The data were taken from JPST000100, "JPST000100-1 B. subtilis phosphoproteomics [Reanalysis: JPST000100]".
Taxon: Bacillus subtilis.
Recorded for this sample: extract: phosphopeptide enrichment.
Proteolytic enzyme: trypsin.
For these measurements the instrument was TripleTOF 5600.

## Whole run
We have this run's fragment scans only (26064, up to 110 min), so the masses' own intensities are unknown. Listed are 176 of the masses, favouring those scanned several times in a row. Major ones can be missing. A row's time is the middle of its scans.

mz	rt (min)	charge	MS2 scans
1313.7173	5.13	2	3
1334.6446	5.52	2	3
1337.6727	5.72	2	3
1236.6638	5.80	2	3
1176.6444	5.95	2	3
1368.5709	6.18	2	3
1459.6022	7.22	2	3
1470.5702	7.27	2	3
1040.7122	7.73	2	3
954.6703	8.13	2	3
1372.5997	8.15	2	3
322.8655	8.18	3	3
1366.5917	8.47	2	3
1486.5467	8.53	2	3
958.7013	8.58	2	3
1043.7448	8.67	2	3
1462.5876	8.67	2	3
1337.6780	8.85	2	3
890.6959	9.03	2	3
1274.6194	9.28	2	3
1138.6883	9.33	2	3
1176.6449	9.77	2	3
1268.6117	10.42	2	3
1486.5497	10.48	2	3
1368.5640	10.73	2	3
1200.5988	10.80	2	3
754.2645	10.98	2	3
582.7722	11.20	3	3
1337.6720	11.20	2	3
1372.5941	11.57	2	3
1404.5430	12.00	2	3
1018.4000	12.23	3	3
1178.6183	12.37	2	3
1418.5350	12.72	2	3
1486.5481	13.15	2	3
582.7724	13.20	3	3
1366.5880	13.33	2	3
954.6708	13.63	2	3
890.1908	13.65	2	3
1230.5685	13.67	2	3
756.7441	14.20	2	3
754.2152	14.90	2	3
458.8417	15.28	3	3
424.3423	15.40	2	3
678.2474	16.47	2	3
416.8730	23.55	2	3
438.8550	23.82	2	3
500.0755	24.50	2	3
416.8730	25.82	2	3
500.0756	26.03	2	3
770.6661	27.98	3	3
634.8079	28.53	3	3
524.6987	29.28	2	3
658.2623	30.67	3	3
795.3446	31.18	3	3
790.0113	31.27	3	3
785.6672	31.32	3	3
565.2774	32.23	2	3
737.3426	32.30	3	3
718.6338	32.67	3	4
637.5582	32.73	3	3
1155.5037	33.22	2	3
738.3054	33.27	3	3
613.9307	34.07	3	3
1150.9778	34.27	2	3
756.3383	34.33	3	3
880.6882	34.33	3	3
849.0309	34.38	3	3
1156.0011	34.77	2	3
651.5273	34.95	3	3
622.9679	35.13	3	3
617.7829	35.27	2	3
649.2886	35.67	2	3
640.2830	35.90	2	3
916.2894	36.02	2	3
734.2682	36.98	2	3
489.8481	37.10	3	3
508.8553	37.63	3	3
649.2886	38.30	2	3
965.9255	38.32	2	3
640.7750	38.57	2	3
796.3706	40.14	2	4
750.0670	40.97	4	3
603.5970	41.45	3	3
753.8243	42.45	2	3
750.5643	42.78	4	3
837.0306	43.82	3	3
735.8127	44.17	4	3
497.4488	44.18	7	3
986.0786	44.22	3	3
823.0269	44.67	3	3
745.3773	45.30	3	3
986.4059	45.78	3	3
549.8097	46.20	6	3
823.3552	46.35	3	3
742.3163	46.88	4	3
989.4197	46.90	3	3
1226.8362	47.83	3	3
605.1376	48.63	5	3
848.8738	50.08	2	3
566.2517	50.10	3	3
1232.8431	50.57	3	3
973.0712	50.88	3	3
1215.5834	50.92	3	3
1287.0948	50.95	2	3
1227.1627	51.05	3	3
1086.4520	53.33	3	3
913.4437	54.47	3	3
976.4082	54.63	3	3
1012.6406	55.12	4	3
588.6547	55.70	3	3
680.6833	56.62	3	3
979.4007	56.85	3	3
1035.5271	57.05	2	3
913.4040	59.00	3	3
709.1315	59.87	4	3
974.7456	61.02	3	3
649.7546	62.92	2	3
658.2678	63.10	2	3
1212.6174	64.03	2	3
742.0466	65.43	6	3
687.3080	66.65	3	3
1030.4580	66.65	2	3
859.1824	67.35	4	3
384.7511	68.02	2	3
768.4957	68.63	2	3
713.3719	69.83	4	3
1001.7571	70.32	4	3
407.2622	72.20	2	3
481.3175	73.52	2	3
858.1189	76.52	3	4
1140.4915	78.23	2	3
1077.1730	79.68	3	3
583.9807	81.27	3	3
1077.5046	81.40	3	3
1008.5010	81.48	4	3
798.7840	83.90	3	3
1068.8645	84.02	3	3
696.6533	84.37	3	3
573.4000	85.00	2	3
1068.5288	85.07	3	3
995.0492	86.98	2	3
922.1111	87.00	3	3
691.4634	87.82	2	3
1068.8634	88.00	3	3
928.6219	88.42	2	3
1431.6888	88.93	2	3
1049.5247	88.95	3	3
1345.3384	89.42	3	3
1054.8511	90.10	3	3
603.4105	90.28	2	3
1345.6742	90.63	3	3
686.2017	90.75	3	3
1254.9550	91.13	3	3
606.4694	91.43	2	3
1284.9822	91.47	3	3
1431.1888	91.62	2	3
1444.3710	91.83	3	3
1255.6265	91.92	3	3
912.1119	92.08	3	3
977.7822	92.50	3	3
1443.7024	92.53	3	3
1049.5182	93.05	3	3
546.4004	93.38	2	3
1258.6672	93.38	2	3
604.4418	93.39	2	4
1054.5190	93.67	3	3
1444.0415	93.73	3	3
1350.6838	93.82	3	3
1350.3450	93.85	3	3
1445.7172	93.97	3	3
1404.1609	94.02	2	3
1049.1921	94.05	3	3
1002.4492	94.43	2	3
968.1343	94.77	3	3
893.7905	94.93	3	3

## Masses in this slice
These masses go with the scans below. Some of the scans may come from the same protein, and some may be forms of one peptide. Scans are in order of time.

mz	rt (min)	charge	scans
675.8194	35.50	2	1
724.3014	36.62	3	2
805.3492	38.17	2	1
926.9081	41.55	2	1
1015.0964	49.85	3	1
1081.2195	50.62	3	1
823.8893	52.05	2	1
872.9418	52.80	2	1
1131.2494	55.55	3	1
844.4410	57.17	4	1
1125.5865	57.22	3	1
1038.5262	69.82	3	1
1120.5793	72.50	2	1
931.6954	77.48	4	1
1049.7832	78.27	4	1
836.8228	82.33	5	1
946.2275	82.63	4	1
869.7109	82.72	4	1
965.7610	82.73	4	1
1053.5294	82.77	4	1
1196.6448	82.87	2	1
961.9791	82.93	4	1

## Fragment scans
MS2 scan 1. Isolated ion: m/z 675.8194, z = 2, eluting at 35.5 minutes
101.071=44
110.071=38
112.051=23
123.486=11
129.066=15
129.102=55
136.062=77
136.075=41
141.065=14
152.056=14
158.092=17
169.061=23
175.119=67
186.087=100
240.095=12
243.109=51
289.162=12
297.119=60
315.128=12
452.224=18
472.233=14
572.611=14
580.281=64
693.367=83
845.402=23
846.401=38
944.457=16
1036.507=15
Matched peaks: 175.119 (y1 +R), 289.162 (y2 +N), 452.224 (y3 +Y), 580.281 (y4 +Q), 693.367 (y5 +I), 1036.507 (y8 +EDV), 315.128 (b3 +EGQ), 158.092 (y1-NH3), 169.061 (b2-H2O), 297.119 (b3-H2O), 186.087 (int(GQ)), 101.071 (immonium Q), 136.075 (immonium Y)
Candidate sequences:
1) EGQEDVIQYNR 0.99
From: Surfactin synthase subunit 1 (srfAA, P27206)

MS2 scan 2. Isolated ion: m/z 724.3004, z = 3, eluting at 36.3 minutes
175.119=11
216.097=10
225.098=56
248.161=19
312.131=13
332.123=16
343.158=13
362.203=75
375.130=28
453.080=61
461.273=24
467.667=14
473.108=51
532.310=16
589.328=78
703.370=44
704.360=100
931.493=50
Matched peaks: nothing assigned
Candidate sequences: unknown

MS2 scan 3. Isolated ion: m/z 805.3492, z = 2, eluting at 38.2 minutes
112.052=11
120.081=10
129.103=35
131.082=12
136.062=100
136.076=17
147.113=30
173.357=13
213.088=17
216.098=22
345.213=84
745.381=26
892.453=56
Matched peaks: 147.113 (y1 +K), 345.213 (y3 +PT), 745.381 (y7), 892.453 (y8 +F), 129.103 (y1-H2O), 131.082 (a2), 216.098 (int(SQ)), 120.081 (immonium F), 136.076 (immonium Y)
Candidate sequences:
1) ASQT[Phospho]SYFNANTPTK 0.45
2) ASQTS[Phospho]YFNANTPTK 0.25
3) AS[Phospho]QTSYFNANTPTK 0.15
The site of the modification is ambiguous.
From: Transcriptional regulatory protein ResD (resD, P35163)

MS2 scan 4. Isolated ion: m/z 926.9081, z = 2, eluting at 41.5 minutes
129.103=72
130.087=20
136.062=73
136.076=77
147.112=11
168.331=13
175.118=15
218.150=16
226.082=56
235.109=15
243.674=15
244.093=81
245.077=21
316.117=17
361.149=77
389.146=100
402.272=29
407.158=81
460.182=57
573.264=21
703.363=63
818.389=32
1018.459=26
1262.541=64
Matched peaks: 147.112 (y1 +K), 218.150 (y2 +A), 402.272 (y4 +AI), 703.363 (y7 +GDE), 818.389 (y8 +N[Deamidated]), 1018.459 (y10 +AE), 1262.541 (y12 +DE), 244.093 (b2 +EN), 407.158 (b3 +Y), 129.103 (y1-H2O), 130.087 (y1-NH3), 226.082 (b2-H2O), 389.146 (b3-H2O), 460.182 (b4-H2O), 573.264 (b5-H2O), 235.109 (int(YA)), 245.077 (int(DE)), 316.117 (int(DEA)), 136.076 (immonium Y)
Candidate sequences:
1) ENYAIDEAEN[Deamidated]GDEAIAK 0.99
From: Transcriptional regulatory protein ResD (resD, P35163)

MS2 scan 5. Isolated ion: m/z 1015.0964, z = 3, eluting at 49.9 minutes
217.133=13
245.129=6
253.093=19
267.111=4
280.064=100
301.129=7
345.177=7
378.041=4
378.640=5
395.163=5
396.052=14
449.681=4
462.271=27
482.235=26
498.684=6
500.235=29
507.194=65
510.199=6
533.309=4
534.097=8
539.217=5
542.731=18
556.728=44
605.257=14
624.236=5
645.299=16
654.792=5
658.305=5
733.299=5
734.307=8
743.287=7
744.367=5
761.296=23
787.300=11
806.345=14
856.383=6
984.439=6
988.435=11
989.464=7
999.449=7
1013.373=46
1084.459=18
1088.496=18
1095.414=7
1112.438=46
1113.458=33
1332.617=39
Matched peaks: 743.287 (y6), 395.163 (b4), 510.199 (b5 +D), 624.236 (b6 +N), 761.296 (b7 +H), 449.681 (b8++ +H), 1013.373 (b9 +D), 507.194 (b9++), 1112.438 (b10 +V), 556.728 (b10++), 605.257 (b11++ +P), 654.792 (b12++ +V), 806.345 (b15++ +STD), 345.177 (y4-H3PO4), 482.235 (y5-H3PO4), 645.299 (y6-H3PO4), 744.367 (y7-H3PO4), 1088.496 (y10-H3PO4), 1332.617 (y12-H3PO4), 498.684 (b9-NH3++), 1095.414 (b10-NH3), 733.299 (a7), 1084.459 (a10), 217.133 (int(PF-CO)), 245.129 (int(PF)), 253.093 (int(HD)), 267.111 (int(EH)), 301.129 (int(YH)), 500.235 (int(PVSTD)), 734.307 (a7 M+1)
Candidate sequences:
1) GAEHDNHHDVPVSTDPFSQEVYHGIS[Phospho]S as its M+2 isotope 0.65
2) GAEHDNHHDVPVSTDPFSQEVYHGISS[Phospho] as its M+2 isotope 0.30
The site of the modification is ambiguous.
From: Cytochrome bd ubiquinol oxidase subunit 1 (cydA, P94364)

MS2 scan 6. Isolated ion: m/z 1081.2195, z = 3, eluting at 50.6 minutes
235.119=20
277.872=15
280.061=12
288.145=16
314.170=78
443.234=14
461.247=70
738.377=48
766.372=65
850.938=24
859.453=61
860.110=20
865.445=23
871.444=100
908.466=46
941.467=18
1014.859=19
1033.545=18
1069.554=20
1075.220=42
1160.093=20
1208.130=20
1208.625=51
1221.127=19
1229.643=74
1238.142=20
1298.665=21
Matched peaks: 461.247 (y4), 941.467 (y8), 859.453 (y14++), 1238.142 (y21++), 314.170 (b3 +AEL), 766.372 (b7), 1033.545 (b10 +PAV), 443.234 (y4-H2O), 850.938 (y14-NH3++), 908.466 (y15-NH3++), 1229.643 (y21-NH3++), 738.377 (a7), 1075.220 (parent-NH3+++), 235.119 (int(HP))
Candidate sequences:
1) AELLSDHPAVVFEDRTLSYRTLHEQSAR as its M+1 isotope 0.60
From: Surfactin synthase subunit 1 (srfAA, P27206), if the peptide is right

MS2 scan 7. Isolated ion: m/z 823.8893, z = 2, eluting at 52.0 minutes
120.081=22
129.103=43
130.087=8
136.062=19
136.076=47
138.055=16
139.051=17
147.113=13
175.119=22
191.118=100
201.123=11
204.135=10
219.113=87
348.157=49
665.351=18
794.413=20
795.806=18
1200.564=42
Matched peaks: 175.119 (y1 +R), 665.351 (y5), 794.413 (y6 +E), 1200.564 (y9 +YQD), 219.113 (b2 +AF), 348.157 (b3 +E), 191.118 (a2), 120.081 (immonium F), 136.076 (immonium Y)
Candidate sequences:
1) AFEVYQDEVVYER 0.99
From: CTP synthase (pyrG, P13242)

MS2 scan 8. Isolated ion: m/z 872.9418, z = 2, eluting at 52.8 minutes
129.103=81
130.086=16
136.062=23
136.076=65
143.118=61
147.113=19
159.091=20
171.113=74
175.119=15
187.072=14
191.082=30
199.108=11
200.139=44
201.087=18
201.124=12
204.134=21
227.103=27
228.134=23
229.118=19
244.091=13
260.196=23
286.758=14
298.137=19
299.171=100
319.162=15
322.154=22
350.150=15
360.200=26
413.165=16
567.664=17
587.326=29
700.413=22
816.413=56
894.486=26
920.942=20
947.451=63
Matched peaks: 147.113 (y1 +K), 260.196 (y2 +I), 816.413 (y8), 947.451 (y9 +M), 171.113 (b2 +GI), 299.171 (b3 +Q), 129.103 (y1-H2O), 130.086 (y1-NH3), 143.118 (a2), 298.137 (int(PEA)), 413.165 (int(PEAD))
Candidate sequences:
1) GIQVGTEIMSGPEADIK 0.90
From: Large ribosomal subunit protein uL2 (rplB, P42919)

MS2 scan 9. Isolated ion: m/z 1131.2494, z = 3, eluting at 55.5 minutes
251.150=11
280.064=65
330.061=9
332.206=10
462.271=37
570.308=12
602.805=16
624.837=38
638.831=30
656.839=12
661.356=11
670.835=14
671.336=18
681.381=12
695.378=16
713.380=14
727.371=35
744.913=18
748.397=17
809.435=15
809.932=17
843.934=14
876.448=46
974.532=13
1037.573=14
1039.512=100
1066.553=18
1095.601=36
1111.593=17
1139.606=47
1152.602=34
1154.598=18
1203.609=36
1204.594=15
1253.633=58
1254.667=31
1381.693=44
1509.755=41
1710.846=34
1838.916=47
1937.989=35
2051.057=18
Matched peaks: 661.356 (y6), 748.397 (y7 +S), 876.448 (y8 +Q), 1039.512 (y9 +Y), 1152.602 (y10 +I), 1253.633 (y11 +T), 1381.693 (y12 +Q), 1509.755 (y13 +Q), 1838.916 (y16 +ESL), 1937.989 (y17 +V), 2051.057 (y18 +L), 1066.553 (b9), 1203.609 (b10 +H), 670.835 (b11++ +H), 727.371 (b12++ +L), 1154.598 (y20-NH3++), 1139.606 (b10-CH4SO), 251.150 (int(HL)), 671.336 (b11++ M+1)
Candidate sequences:
1) GVM[Oxidation]IEHRQVHHLVESLQQTIYQSGSQTLR as its M+1 isotope 0.90
From: Surfactin synthase subunit 1 (srfAA, P27206)

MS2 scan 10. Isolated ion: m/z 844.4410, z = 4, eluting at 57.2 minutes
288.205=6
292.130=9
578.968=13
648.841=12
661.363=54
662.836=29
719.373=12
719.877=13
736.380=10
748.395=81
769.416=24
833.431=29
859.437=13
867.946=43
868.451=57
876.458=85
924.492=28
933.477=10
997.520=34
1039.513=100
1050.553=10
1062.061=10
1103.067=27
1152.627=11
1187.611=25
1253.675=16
Matched peaks: 288.205 (y2 +LR), 661.363 (y6), 748.395 (y7 +S), 876.458 (y8 +Q), 1039.513 (y9 +Y), 1050.553 (b9), 1187.611 (b10 +H), 662.836 (b11++ +H), 719.373 (b12++ +L), 833.431 (b14++ +VE), 997.520 (b17++ +SLQ), 859.437 (y8-NH3), 867.946 (b15-H2O++), 868.451 (b15-NH3++), 924.492 (b16-H2O++), 1103.067 (b19-H2O++), 292.130 (int(YQ)), 719.877 (b12++ M+1)
Candidate sequences:
1) GVMIEHRQVHHLVESLQQTIYQSGSQTLR 0.90
From: Surfactin synthase subunit 1 (srfAA, P27206)

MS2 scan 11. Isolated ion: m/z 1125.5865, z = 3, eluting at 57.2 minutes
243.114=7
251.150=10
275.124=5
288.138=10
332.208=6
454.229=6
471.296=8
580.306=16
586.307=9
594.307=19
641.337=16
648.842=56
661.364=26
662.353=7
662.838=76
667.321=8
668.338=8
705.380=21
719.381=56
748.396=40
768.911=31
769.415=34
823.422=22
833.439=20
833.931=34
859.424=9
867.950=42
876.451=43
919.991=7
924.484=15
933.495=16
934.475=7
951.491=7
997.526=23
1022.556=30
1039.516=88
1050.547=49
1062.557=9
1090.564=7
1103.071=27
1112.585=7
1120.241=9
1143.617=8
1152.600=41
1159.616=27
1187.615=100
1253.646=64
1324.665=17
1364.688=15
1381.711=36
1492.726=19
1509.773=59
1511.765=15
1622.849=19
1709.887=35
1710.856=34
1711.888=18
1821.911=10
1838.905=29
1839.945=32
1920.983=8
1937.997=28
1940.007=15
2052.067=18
Same neutral mass as scan 10, in a different charge state and at about the same time. Recurring here: scan 10's b11++, b12++, b14++, b17++, y6, y7, y8 and y9.
Matched peaks: 661.364 (y6), 748.396 (y7 +S), 876.451 (y8 +Q), 1039.516 (y9 +Y), 1152.600 (y10 +I), 1253.646 (y11 +T), 1381.711 (y12 +Q), 1509.773 (y13 +Q), 1622.849 (y14 +L), 1709.887 (y15 +S), 1838.905 (y16 +E), 1937.997 (y17 +V), 288.138 (b3 +GVM), 667.321 (b6 +IEH), 823.422 (b7 +R), 951.491 (b8 +Q), 1050.547 (b9 +V), 1187.615 (b10 +H), 594.307 (b10++), 1324.665 (b11 +H), 662.838 (b11++), 719.381 (b12++ +L), 768.911 (b13++ +V), 833.439 (b14++ +E), 933.495 (b16++ +SL), 997.526 (b17++ +Q), 859.424 (y8-NH3), 1364.688 (y12-NH3), 1492.726 (y13-NH3), 1821.911 (y16-NH3), 1920.983 (y17-NH3), 867.950 (b15-H2O++), 924.484 (b16-H2O++), 1103.071 (b19-H2O++), 1159.616 (b20-H2O++), 1022.556 (a9), 251.150 (int(HL)), 275.124 (int(HH)), 769.415 (b13++ M+1)
Candidate sequences:
1) GVMIEHRQVHHLVESLQQTIYQSGSQTLR 0.99
From: Surfactin synthase subunit 1 (srfAA, P27206)

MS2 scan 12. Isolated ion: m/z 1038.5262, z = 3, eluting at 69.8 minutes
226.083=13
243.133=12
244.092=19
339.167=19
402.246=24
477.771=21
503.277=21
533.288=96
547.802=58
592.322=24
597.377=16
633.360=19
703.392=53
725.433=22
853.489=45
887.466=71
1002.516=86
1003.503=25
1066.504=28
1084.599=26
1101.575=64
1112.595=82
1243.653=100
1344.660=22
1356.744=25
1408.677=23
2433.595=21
Matched peaks: 402.246 (y3 +NLR), 533.288 (y4 +M), 703.392 (y6 +AV), 1066.504 (y9 +DM[Oxidation]T), 1408.677 (y12 +NEV), 597.377 (b5), 725.433 (b6 +Q), 853.489 (b7 +Q), 477.771 (b8++ +T), 1112.595 (b10 +SA), 1243.653 (b11 +M), 1356.744 (b12 +L), 1101.575 (y10-CH4SO), 1344.660 (y12-CH4SO), 547.802 (b10-H2O++), 226.083 (int(NE-H2O)), 244.092 (int(NE))
Candidate sequences:
1) RLVEVQQTSAMLTTFNEVDM[Oxidation]TAVMNLR 0.90
From: Dihydrolipoyllysine-residue succinyltransferase component of 2-oxoglutarate dehydrogenase complex (odhB, P16263)

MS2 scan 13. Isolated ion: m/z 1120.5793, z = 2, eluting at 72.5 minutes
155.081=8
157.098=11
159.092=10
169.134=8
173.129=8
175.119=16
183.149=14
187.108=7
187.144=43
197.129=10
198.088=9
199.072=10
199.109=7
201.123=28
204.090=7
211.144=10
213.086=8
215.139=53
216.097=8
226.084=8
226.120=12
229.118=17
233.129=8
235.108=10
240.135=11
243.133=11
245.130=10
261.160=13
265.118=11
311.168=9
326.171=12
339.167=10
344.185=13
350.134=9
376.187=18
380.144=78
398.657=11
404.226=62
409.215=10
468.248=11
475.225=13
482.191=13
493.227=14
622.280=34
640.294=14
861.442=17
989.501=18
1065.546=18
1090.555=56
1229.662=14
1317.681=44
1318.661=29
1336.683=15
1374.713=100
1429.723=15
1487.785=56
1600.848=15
Matched peaks: 175.119 (y1 +R), 404.226 (y4 +AAS), 861.442 (y9), 989.501 (y11 +GA), 1090.555 (y12 +T), 1317.681 (y15 +GGI), 1374.713 (y16 +G), 1487.785 (y17 +I), 1600.848 (y18 +I), 265.118 (b2 +TY), 380.144 (b3 +D), 493.227 (b4 +L), 640.294 (b5 +F), 475.225 (b4-H2O), 622.280 (b5-H2O), 187.144 (int(IT-CO)), 197.129 (int(IT-H2O)), 201.123 (int(DL-CO)), 215.139 (int(IT)), 229.118 (int(DL)), 261.160 (int(LF)), 376.187 (int(DLF))
Candidate sequences:
1) TYDLFIIGGGITGAGTALDAASR 0.99
From: Aerobic glycerol-3-phosphate dehydrogenase (glpD, P18158)

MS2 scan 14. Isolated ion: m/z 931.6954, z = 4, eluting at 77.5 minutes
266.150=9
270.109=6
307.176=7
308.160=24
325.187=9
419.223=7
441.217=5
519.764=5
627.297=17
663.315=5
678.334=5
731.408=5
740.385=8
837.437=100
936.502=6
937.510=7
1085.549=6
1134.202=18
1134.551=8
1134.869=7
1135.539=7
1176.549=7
Matched peaks: 441.217 (y3 +HER), 627.297 (y4 +W), 740.385 (y5 +L), 837.437 (y6 +P), 419.223 (y6++), 936.502 (y7 +V), 325.187 (b3 +NPI), 663.315 (y10-NH3++), 307.176 (b3-H2O), 308.160 (b3-NH3), 937.510 (y7 M+1)
Candidate sequences:
1) NPIGSENMTGMARVIRGYMMTAYENVPLWHER 0.60
From: Adenylosuccinate lyase (purB, P12047), if the peptide is right

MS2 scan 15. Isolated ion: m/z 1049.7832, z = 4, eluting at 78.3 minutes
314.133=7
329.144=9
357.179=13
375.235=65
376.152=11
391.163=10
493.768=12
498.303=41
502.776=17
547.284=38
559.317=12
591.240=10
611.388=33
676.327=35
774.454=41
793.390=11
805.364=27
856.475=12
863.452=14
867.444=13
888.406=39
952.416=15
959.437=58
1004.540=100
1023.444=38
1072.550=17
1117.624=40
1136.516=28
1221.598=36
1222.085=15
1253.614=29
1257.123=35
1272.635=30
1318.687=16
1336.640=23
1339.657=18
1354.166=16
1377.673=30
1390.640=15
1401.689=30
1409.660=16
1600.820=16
Matched peaks: 375.235 (y3 +SLR), 547.284 (y5 +GD), 676.327 (y6 +E), 805.364 (y7 +E), 1023.444 (y9 +AM[Oxidation]), 1136.516 (y10 +I), 1336.640 (y12 +SL), 498.303 (b5), 611.388 (b6 +L), 774.454 (b7 +Y), 1004.540 (b9 +TE), 502.776 (b9++), 1117.624 (b10 +I), 559.317 (b10++), 888.406 (y8-CH4SO), 959.437 (y9-CH4SO), 1272.635 (y12-CH4SO), 1401.689 (y13-CH4SO), 1600.820 (y15-CH4SO), 493.768 (b9-H2O++), 329.144 (int(QEA)), 357.179 (int(VQE)), 391.163 (int(FNE))
Candidate sequences:
1) AAQKVLYTEIFVQEAFNEIEAHAKESLIAM[Oxidation]EEGDSLR 0.90
From: Probable acyl-CoA dehydrogenase (fadE, O32176)

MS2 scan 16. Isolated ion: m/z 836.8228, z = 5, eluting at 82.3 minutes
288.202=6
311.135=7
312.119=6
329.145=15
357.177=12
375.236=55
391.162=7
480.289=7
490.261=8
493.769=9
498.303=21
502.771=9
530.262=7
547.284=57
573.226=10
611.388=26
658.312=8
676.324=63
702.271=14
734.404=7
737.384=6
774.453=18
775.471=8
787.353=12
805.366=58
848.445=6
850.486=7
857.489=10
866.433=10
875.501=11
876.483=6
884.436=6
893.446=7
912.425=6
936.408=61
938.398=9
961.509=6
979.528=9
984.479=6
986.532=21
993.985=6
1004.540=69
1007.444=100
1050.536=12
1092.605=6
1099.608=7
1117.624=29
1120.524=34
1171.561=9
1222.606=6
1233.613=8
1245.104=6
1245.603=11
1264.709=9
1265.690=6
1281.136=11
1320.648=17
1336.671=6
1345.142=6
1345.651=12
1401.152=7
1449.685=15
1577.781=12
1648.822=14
Compared with scan 15, the neutral mass is about 16.03 Da lighter. Shared peaks include scan 15's b7, b9, b9++, b10, y3, y5, y6 and y7.
Matched peaks: 288.202 (y2 +LR), 375.236 (y3 +S), 490.261 (y4 +D), 547.284 (y5 +G), 676.324 (y6 +E), 805.366 (y7 +E), 936.408 (y8 +M), 1007.444 (y9 +A), 1120.524 (y10 +I), 1233.613 (y11 +L), 1320.648 (y12 +S), 1449.685 (y13 +E), 1577.781 (y14 +K), 1648.822 (y15 +A), 893.446 (y16++ +H), 1171.561 (y21++), 1245.104 (y22++ +F), 1345.142 (y24++ +EA), 498.303 (b5), 611.388 (b6 +L), 774.453 (b7 +Y), 875.501 (b8 +T), 1004.540 (b9 +E), 502.771 (b9++), 1117.624 (b10 +I), 530.262 (y5-NH3), 658.312 (y6-H2O), 787.353 (y7-H2O), 884.436 (y16-H2O++), 984.479 (y18-H2O++), 480.289 (b5-H2O), 857.489 (b8-H2O), 986.532 (b9-H2O), 493.769 (b9-H2O++), 1099.608 (b10-H2O), 311.135 (int(QEA-H2O)), 329.145 (int(QEA)), 357.177 (int(VQE)), 391.162 (int(FNE)), 1245.603 (y22++ M+1), 1345.651 (y24++ M+1)
Candidate sequences:
1) AAQKVLYTEIFVQEAFNEIEAHAKESLIAMEEGDSLR 0.99
From: Probable acyl-CoA dehydrogenase (fadE, O32176)

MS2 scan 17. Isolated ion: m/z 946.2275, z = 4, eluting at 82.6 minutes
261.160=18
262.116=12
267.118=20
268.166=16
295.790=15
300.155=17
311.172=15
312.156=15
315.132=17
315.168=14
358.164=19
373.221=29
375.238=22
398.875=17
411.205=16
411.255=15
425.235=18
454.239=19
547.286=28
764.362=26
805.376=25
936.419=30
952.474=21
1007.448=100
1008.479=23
Against scan 16, this peptide measures about 398.20 Da lighter. The peaks in common include that scan's y3, y5, y7, y8 and y9.
Matched peaks: 375.238 (y3 +SLR), 547.286 (y5 +GD), 805.376 (y7 +EE), 936.419 (y8 +M), 1007.448 (y9 +A)
Candidate sequences:
1) VLYTEIFVQEAFNEIEAHAKESLIAMEEGDSLR 0.60
From: Probable acyl-CoA dehydrogenase (fadE, O32176), if the peptide is right

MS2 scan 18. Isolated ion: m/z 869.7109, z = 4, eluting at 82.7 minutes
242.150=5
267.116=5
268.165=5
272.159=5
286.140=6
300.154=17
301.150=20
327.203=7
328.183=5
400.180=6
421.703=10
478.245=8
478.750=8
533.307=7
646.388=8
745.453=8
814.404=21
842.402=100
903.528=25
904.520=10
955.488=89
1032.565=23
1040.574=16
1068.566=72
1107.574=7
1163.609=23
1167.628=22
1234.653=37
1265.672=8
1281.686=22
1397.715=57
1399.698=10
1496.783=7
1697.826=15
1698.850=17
Matched peaks: 533.307 (y4), 646.388 (y5 +L), 745.453 (y6 +V), 903.528 (y8 +SA), 1032.565 (y9 +E), 1163.609 (y10 +M), 1234.653 (y11 +A), 1397.715 (y12 +Y), 1496.783 (y13 +V), 1697.826 (y15 +SN), 300.154 (b3 +AID), 842.402 (b7), 421.703 (b7++), 955.488 (b8 +I), 478.245 (b8++), 1068.566 (b9 +L), 1167.628 (b10 +V), 1281.686 (b11 +N), 272.159 (a3), 814.404 (a7), 1040.574 (a9), 286.140 (int(VAD)), 301.150 (int(VSN)), 327.203 (int(LVN)), 400.180 (int(NVAD)), 478.750 (b8++ M+1)
Candidate sequences:
1) AIDREQEILVNVADIVSNVYAMESAVLRTEK 0.99
From: Probable acyl-CoA dehydrogenase (fadE, O32176)

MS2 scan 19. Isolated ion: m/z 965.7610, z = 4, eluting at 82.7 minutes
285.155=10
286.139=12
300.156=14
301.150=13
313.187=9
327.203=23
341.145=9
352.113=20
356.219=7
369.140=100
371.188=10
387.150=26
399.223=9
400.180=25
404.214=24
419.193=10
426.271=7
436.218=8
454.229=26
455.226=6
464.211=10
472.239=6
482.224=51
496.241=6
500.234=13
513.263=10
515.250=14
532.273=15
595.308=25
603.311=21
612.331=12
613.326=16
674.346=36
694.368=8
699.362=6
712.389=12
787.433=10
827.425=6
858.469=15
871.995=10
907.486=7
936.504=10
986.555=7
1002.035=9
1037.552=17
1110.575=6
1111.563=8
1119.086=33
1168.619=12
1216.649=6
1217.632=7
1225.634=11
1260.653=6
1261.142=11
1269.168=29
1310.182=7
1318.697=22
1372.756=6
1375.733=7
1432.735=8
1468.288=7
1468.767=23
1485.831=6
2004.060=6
Matched peaks: 404.214 (y4), 532.273 (y5 +Q), 603.311 (y6 +A), 674.346 (y7 +A), 787.433 (y8 +I), 858.469 (y9 +A), 986.555 (y10 +K), 1216.649 (y12 +TE), 1372.756 (y13 +R), 1485.831 (y14 +L), 871.995 (y17++ +SAV), 936.504 (y18++ +E), 1002.035 (y19++ +M), 1037.552 (y20++ +A), 1119.086 (y21++ +Y), 1168.619 (y22++ +V), 1225.634 (y23++ +N), 1269.168 (y24++ +S), 1318.697 (y25++ +V), 1432.735 (y27++ +DI), 1468.288 (y28++ +A), 387.150 (b3 +EQE), 500.234 (b4 +I), 613.326 (b5 +L), 712.389 (b6 +V), 1111.563 (b10), 515.250 (y5-NH3), 1110.575 (y21-NH3++), 1260.653 (y24-NH3++), 1310.182 (y25-NH3++), 369.140 (b3-H2O), 482.224 (b4-H2O), 595.308 (b5-H2O), 694.368 (b6-H2O), 907.486 (b8-H2O), 472.239 (a4), 285.155 (int(NVA)), 286.139 (int(VAD)), 300.156 (int(ADI)), 301.150 (int(VSN)), 313.187 (int(VNV)), 327.203 (int(LVN)), 356.219 (int(EIL)), 399.223 (int(VADI)), 400.180 (int(NVAD)), 426.271 (int(LVNV)), 464.211 (int(SNVY))
Candidate sequences:
1) EQEILVNVADIVSNVYAMESAVLRTEKAIAAQGAEK 0.99
From: Probable acyl-CoA dehydrogenase (fadE, O32176)

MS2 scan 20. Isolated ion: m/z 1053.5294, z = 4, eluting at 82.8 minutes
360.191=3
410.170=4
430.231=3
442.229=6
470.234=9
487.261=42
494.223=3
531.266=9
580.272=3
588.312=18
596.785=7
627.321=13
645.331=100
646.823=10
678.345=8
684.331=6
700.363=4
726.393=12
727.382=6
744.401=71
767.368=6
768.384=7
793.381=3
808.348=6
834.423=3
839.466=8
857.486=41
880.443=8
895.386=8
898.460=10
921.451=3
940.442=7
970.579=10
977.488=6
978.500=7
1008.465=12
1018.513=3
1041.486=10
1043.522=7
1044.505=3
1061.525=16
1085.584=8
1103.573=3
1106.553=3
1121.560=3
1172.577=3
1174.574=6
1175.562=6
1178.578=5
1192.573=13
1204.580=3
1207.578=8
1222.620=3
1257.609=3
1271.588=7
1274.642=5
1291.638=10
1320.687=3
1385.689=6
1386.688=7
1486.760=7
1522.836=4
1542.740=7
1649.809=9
Matched peaks: 487.261 (y5), 588.312 (y6 +T), 645.331 (y7 +G), 744.401 (y8 +V), 857.486 (y9 +I), 970.579 (y10 +I), 1085.584 (y11 +D), 1385.689 (y14 +GQD), 1486.760 (y15 +T), 1649.809 (y16 +Y), 442.229 (b4), 684.331 (b7 +NGA), 898.460 (b9 +TL), 1061.525 (b10 +Y), 1192.573 (b11 +M), 1291.638 (b12 +V), 470.234 (y5-NH3), 627.321 (y7-H2O), 726.393 (y8-H2O), 727.382 (y8-NH3), 839.466 (y9-H2O), 1386.688 (y26-NH3++), 767.368 (b8-H2O), 880.443 (b9-H2O), 1043.522 (b10-H2O), 1044.505 (b10-NH3), 1174.574 (b11-H2O)
Candidate sequences:
1) LAEQNGATLYMVMLSAYYTLLSKYTGQDDIIVGTPSAGR 0.90
From: Surfactin synthase subunit 1 (srfAA, P27206)

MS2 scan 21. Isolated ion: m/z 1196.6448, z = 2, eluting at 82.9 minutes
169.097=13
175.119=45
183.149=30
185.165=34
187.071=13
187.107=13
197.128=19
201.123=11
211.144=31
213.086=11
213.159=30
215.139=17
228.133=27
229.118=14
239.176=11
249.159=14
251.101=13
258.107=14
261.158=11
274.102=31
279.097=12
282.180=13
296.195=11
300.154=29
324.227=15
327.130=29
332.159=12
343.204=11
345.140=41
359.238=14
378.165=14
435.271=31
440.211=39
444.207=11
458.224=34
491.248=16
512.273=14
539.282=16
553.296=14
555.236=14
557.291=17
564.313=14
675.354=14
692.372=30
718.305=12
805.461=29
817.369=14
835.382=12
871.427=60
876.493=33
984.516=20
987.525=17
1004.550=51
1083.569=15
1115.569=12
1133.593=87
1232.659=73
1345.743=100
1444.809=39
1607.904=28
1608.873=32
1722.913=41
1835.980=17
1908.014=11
Matched peaks: 175.119 (y1 +R), 435.271 (y3 +FI), 564.313 (y4 +E), 692.372 (y5 +Q), 805.461 (y6 +I), 876.493 (y7 +A), 1004.550 (y8 +Q), 1133.593 (y9 +E), 1232.659 (y10 +V), 1345.743 (y11 +L), 1444.809 (y12 +V), 1722.913 (y14 +DY), 1835.980 (y15 +I), 213.159 (b2 +LV), 557.291 (b6), 987.525 (y8-NH3), 282.180 (b3-H2O), 539.282 (b6-H2O), 185.165 (a2), 169.097 (int(VS-H2O)), 187.071 (int(AD)), 187.107 (int(VS)), 201.123 (int(ID-CO)), 229.118 (int(ID)), 251.101 (int(DY-CO)), 258.107 (int(EQ)), 261.158 (int(FI)), 274.102 (int(SAD)), 279.097 (int(DY)), 300.154 (int(DAI)), 345.140 (int(SADA)), 378.165 (int(DYV)), 491.248 (int(IDYV))
Candidate sequences:
1) LVSADAIDYVLVEQAIQEFIR 0.99
From: Surfactin synthase subunit 1 (srfAA, P27206)

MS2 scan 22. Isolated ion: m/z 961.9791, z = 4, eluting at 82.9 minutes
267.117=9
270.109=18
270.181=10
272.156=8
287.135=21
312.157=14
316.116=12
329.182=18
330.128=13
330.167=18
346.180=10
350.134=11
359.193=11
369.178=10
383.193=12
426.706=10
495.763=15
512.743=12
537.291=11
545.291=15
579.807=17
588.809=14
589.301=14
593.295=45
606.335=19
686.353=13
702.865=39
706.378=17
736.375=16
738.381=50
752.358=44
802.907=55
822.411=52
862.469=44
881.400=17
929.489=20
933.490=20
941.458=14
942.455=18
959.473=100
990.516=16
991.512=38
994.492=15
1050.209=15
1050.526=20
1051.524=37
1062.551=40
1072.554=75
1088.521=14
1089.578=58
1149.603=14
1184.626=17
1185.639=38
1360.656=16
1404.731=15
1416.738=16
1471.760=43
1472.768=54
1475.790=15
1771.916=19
Matched peaks: 606.335 (y6), 822.411 (y8 +SE), 959.473 (y9 +H), 1072.554 (y10 +I), 1185.639 (y11 +I), 1471.760 (y14 +TGQ), 736.375 (y14++), 1050.526 (y19++), 272.156 (b3 +IGT), 1472.768 (b14), 589.301 (y6-NH3), 359.193 (y7-H2O++), 941.458 (y9-H2O), 942.455 (y9-NH3), 287.135 (int(TGQ)), 316.116 (int(DEA)), 330.128 (int(EAE))
Candidate sequences:
1) IGTPDDAARMIAFLASDEAEWITGQIIHSEGGFIRG 0.90
From: Uncharacterized oxidoreductase YjdA (yjdA, O31642)

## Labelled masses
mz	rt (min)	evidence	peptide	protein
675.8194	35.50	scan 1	EGQEDVIQYNR	srfAA
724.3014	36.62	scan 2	no label	-
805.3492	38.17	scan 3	ASQT[Phospho]SYFNANTPTK (site uncertain)	resD
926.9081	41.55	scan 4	ENYAIDEAEN[Deamidated]GDEAIAK	resD
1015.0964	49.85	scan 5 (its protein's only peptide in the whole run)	GAEHDNHHDVPVSTDPFSQEVYHGIS[Phospho]S as its M+2 isotope (site uncertain)	cydA (rests on one peptide)
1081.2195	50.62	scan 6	AELLSDHPAVVFEDRTLSYRTLHEQSAR as its M+1 isotope (uncertain)	srfAA, if the peptide is right
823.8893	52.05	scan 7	AFEVYQDEVVYER	pyrG
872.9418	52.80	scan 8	GIQVGTEIMSGPEADIK	rplB
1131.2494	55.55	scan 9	GVM[Oxidation]IEHRQVHHLVESLQQTIYQSGSQTLR as its M+1 isotope	srfAA
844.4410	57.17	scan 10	GVMIEHRQVHHLVESLQQTIYQSGSQTLR	srfAA
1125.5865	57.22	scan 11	GVMIEHRQVHHLVESLQQTIYQSGSQTLR	srfAA
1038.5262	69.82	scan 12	RLVEVQQTSAMLTTFNEVDM[Oxidation]TAVMNLR	odhB
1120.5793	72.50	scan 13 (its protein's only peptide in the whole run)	TYDLFIIGGGITGAGTALDAASR	glpD (rests on one peptide)
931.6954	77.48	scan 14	NPIGSENMTGMARVIRGYMMTAYENVPLWHER (uncertain)	purB, if the peptide is right
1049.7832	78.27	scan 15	AAQKVLYTEIFVQEAFNEIEAHAKESLIAM[Oxidation]EEGDSLR	fadE
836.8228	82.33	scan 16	AAQKVLYTEIFVQEAFNEIEAHAKESLIAMEEGDSLR	fadE
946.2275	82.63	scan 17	VLYTEIFVQEAFNEIEAHAKESLIAMEEGDSLR (uncertain)	fadE, if the peptide is right
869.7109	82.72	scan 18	AIDREQEILVNVADIVSNVYAMESAVLRTEK	fadE
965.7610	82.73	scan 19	EQEILVNVADIVSNVYAMESAVLRTEKAIAAQGAEK	fadE
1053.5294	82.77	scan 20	LAEQNGATLYMVMLSAYYTLLSKYTGQDDIIVGTPSAGR	srfAA
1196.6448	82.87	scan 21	LVSADAIDYVLVEQAIQEFIR	srfAA
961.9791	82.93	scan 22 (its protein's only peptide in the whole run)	IGTPDDAARMIAFLASDEAEWITGQIIHSEGGFIRG	yjdA (rests on one peptide)

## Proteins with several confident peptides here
- Scans 1, 9, 10, 11, 20 and 21: 4 peptides of Surfactin synthase subunit 1 (srfAA, P27206). These scans cover residues 36-56, 616-644, 1285-1323 and 3182-3192 of its 3587 residues. Scan 6 may belong here too.
- Scans 3 and 4: 2 peptides of Transcriptional regulatory protein ResD (resD, P35163). These scans cover residues 29-45 and 124-137 of its 240 residues.
- Scans 15, 16, 18 and 19: 3 peptides of Probable acyl-CoA dehydrogenase (fadE, O32176). These scans cover residues 482-558 of its 594 residues. Scan 17 may belong here too.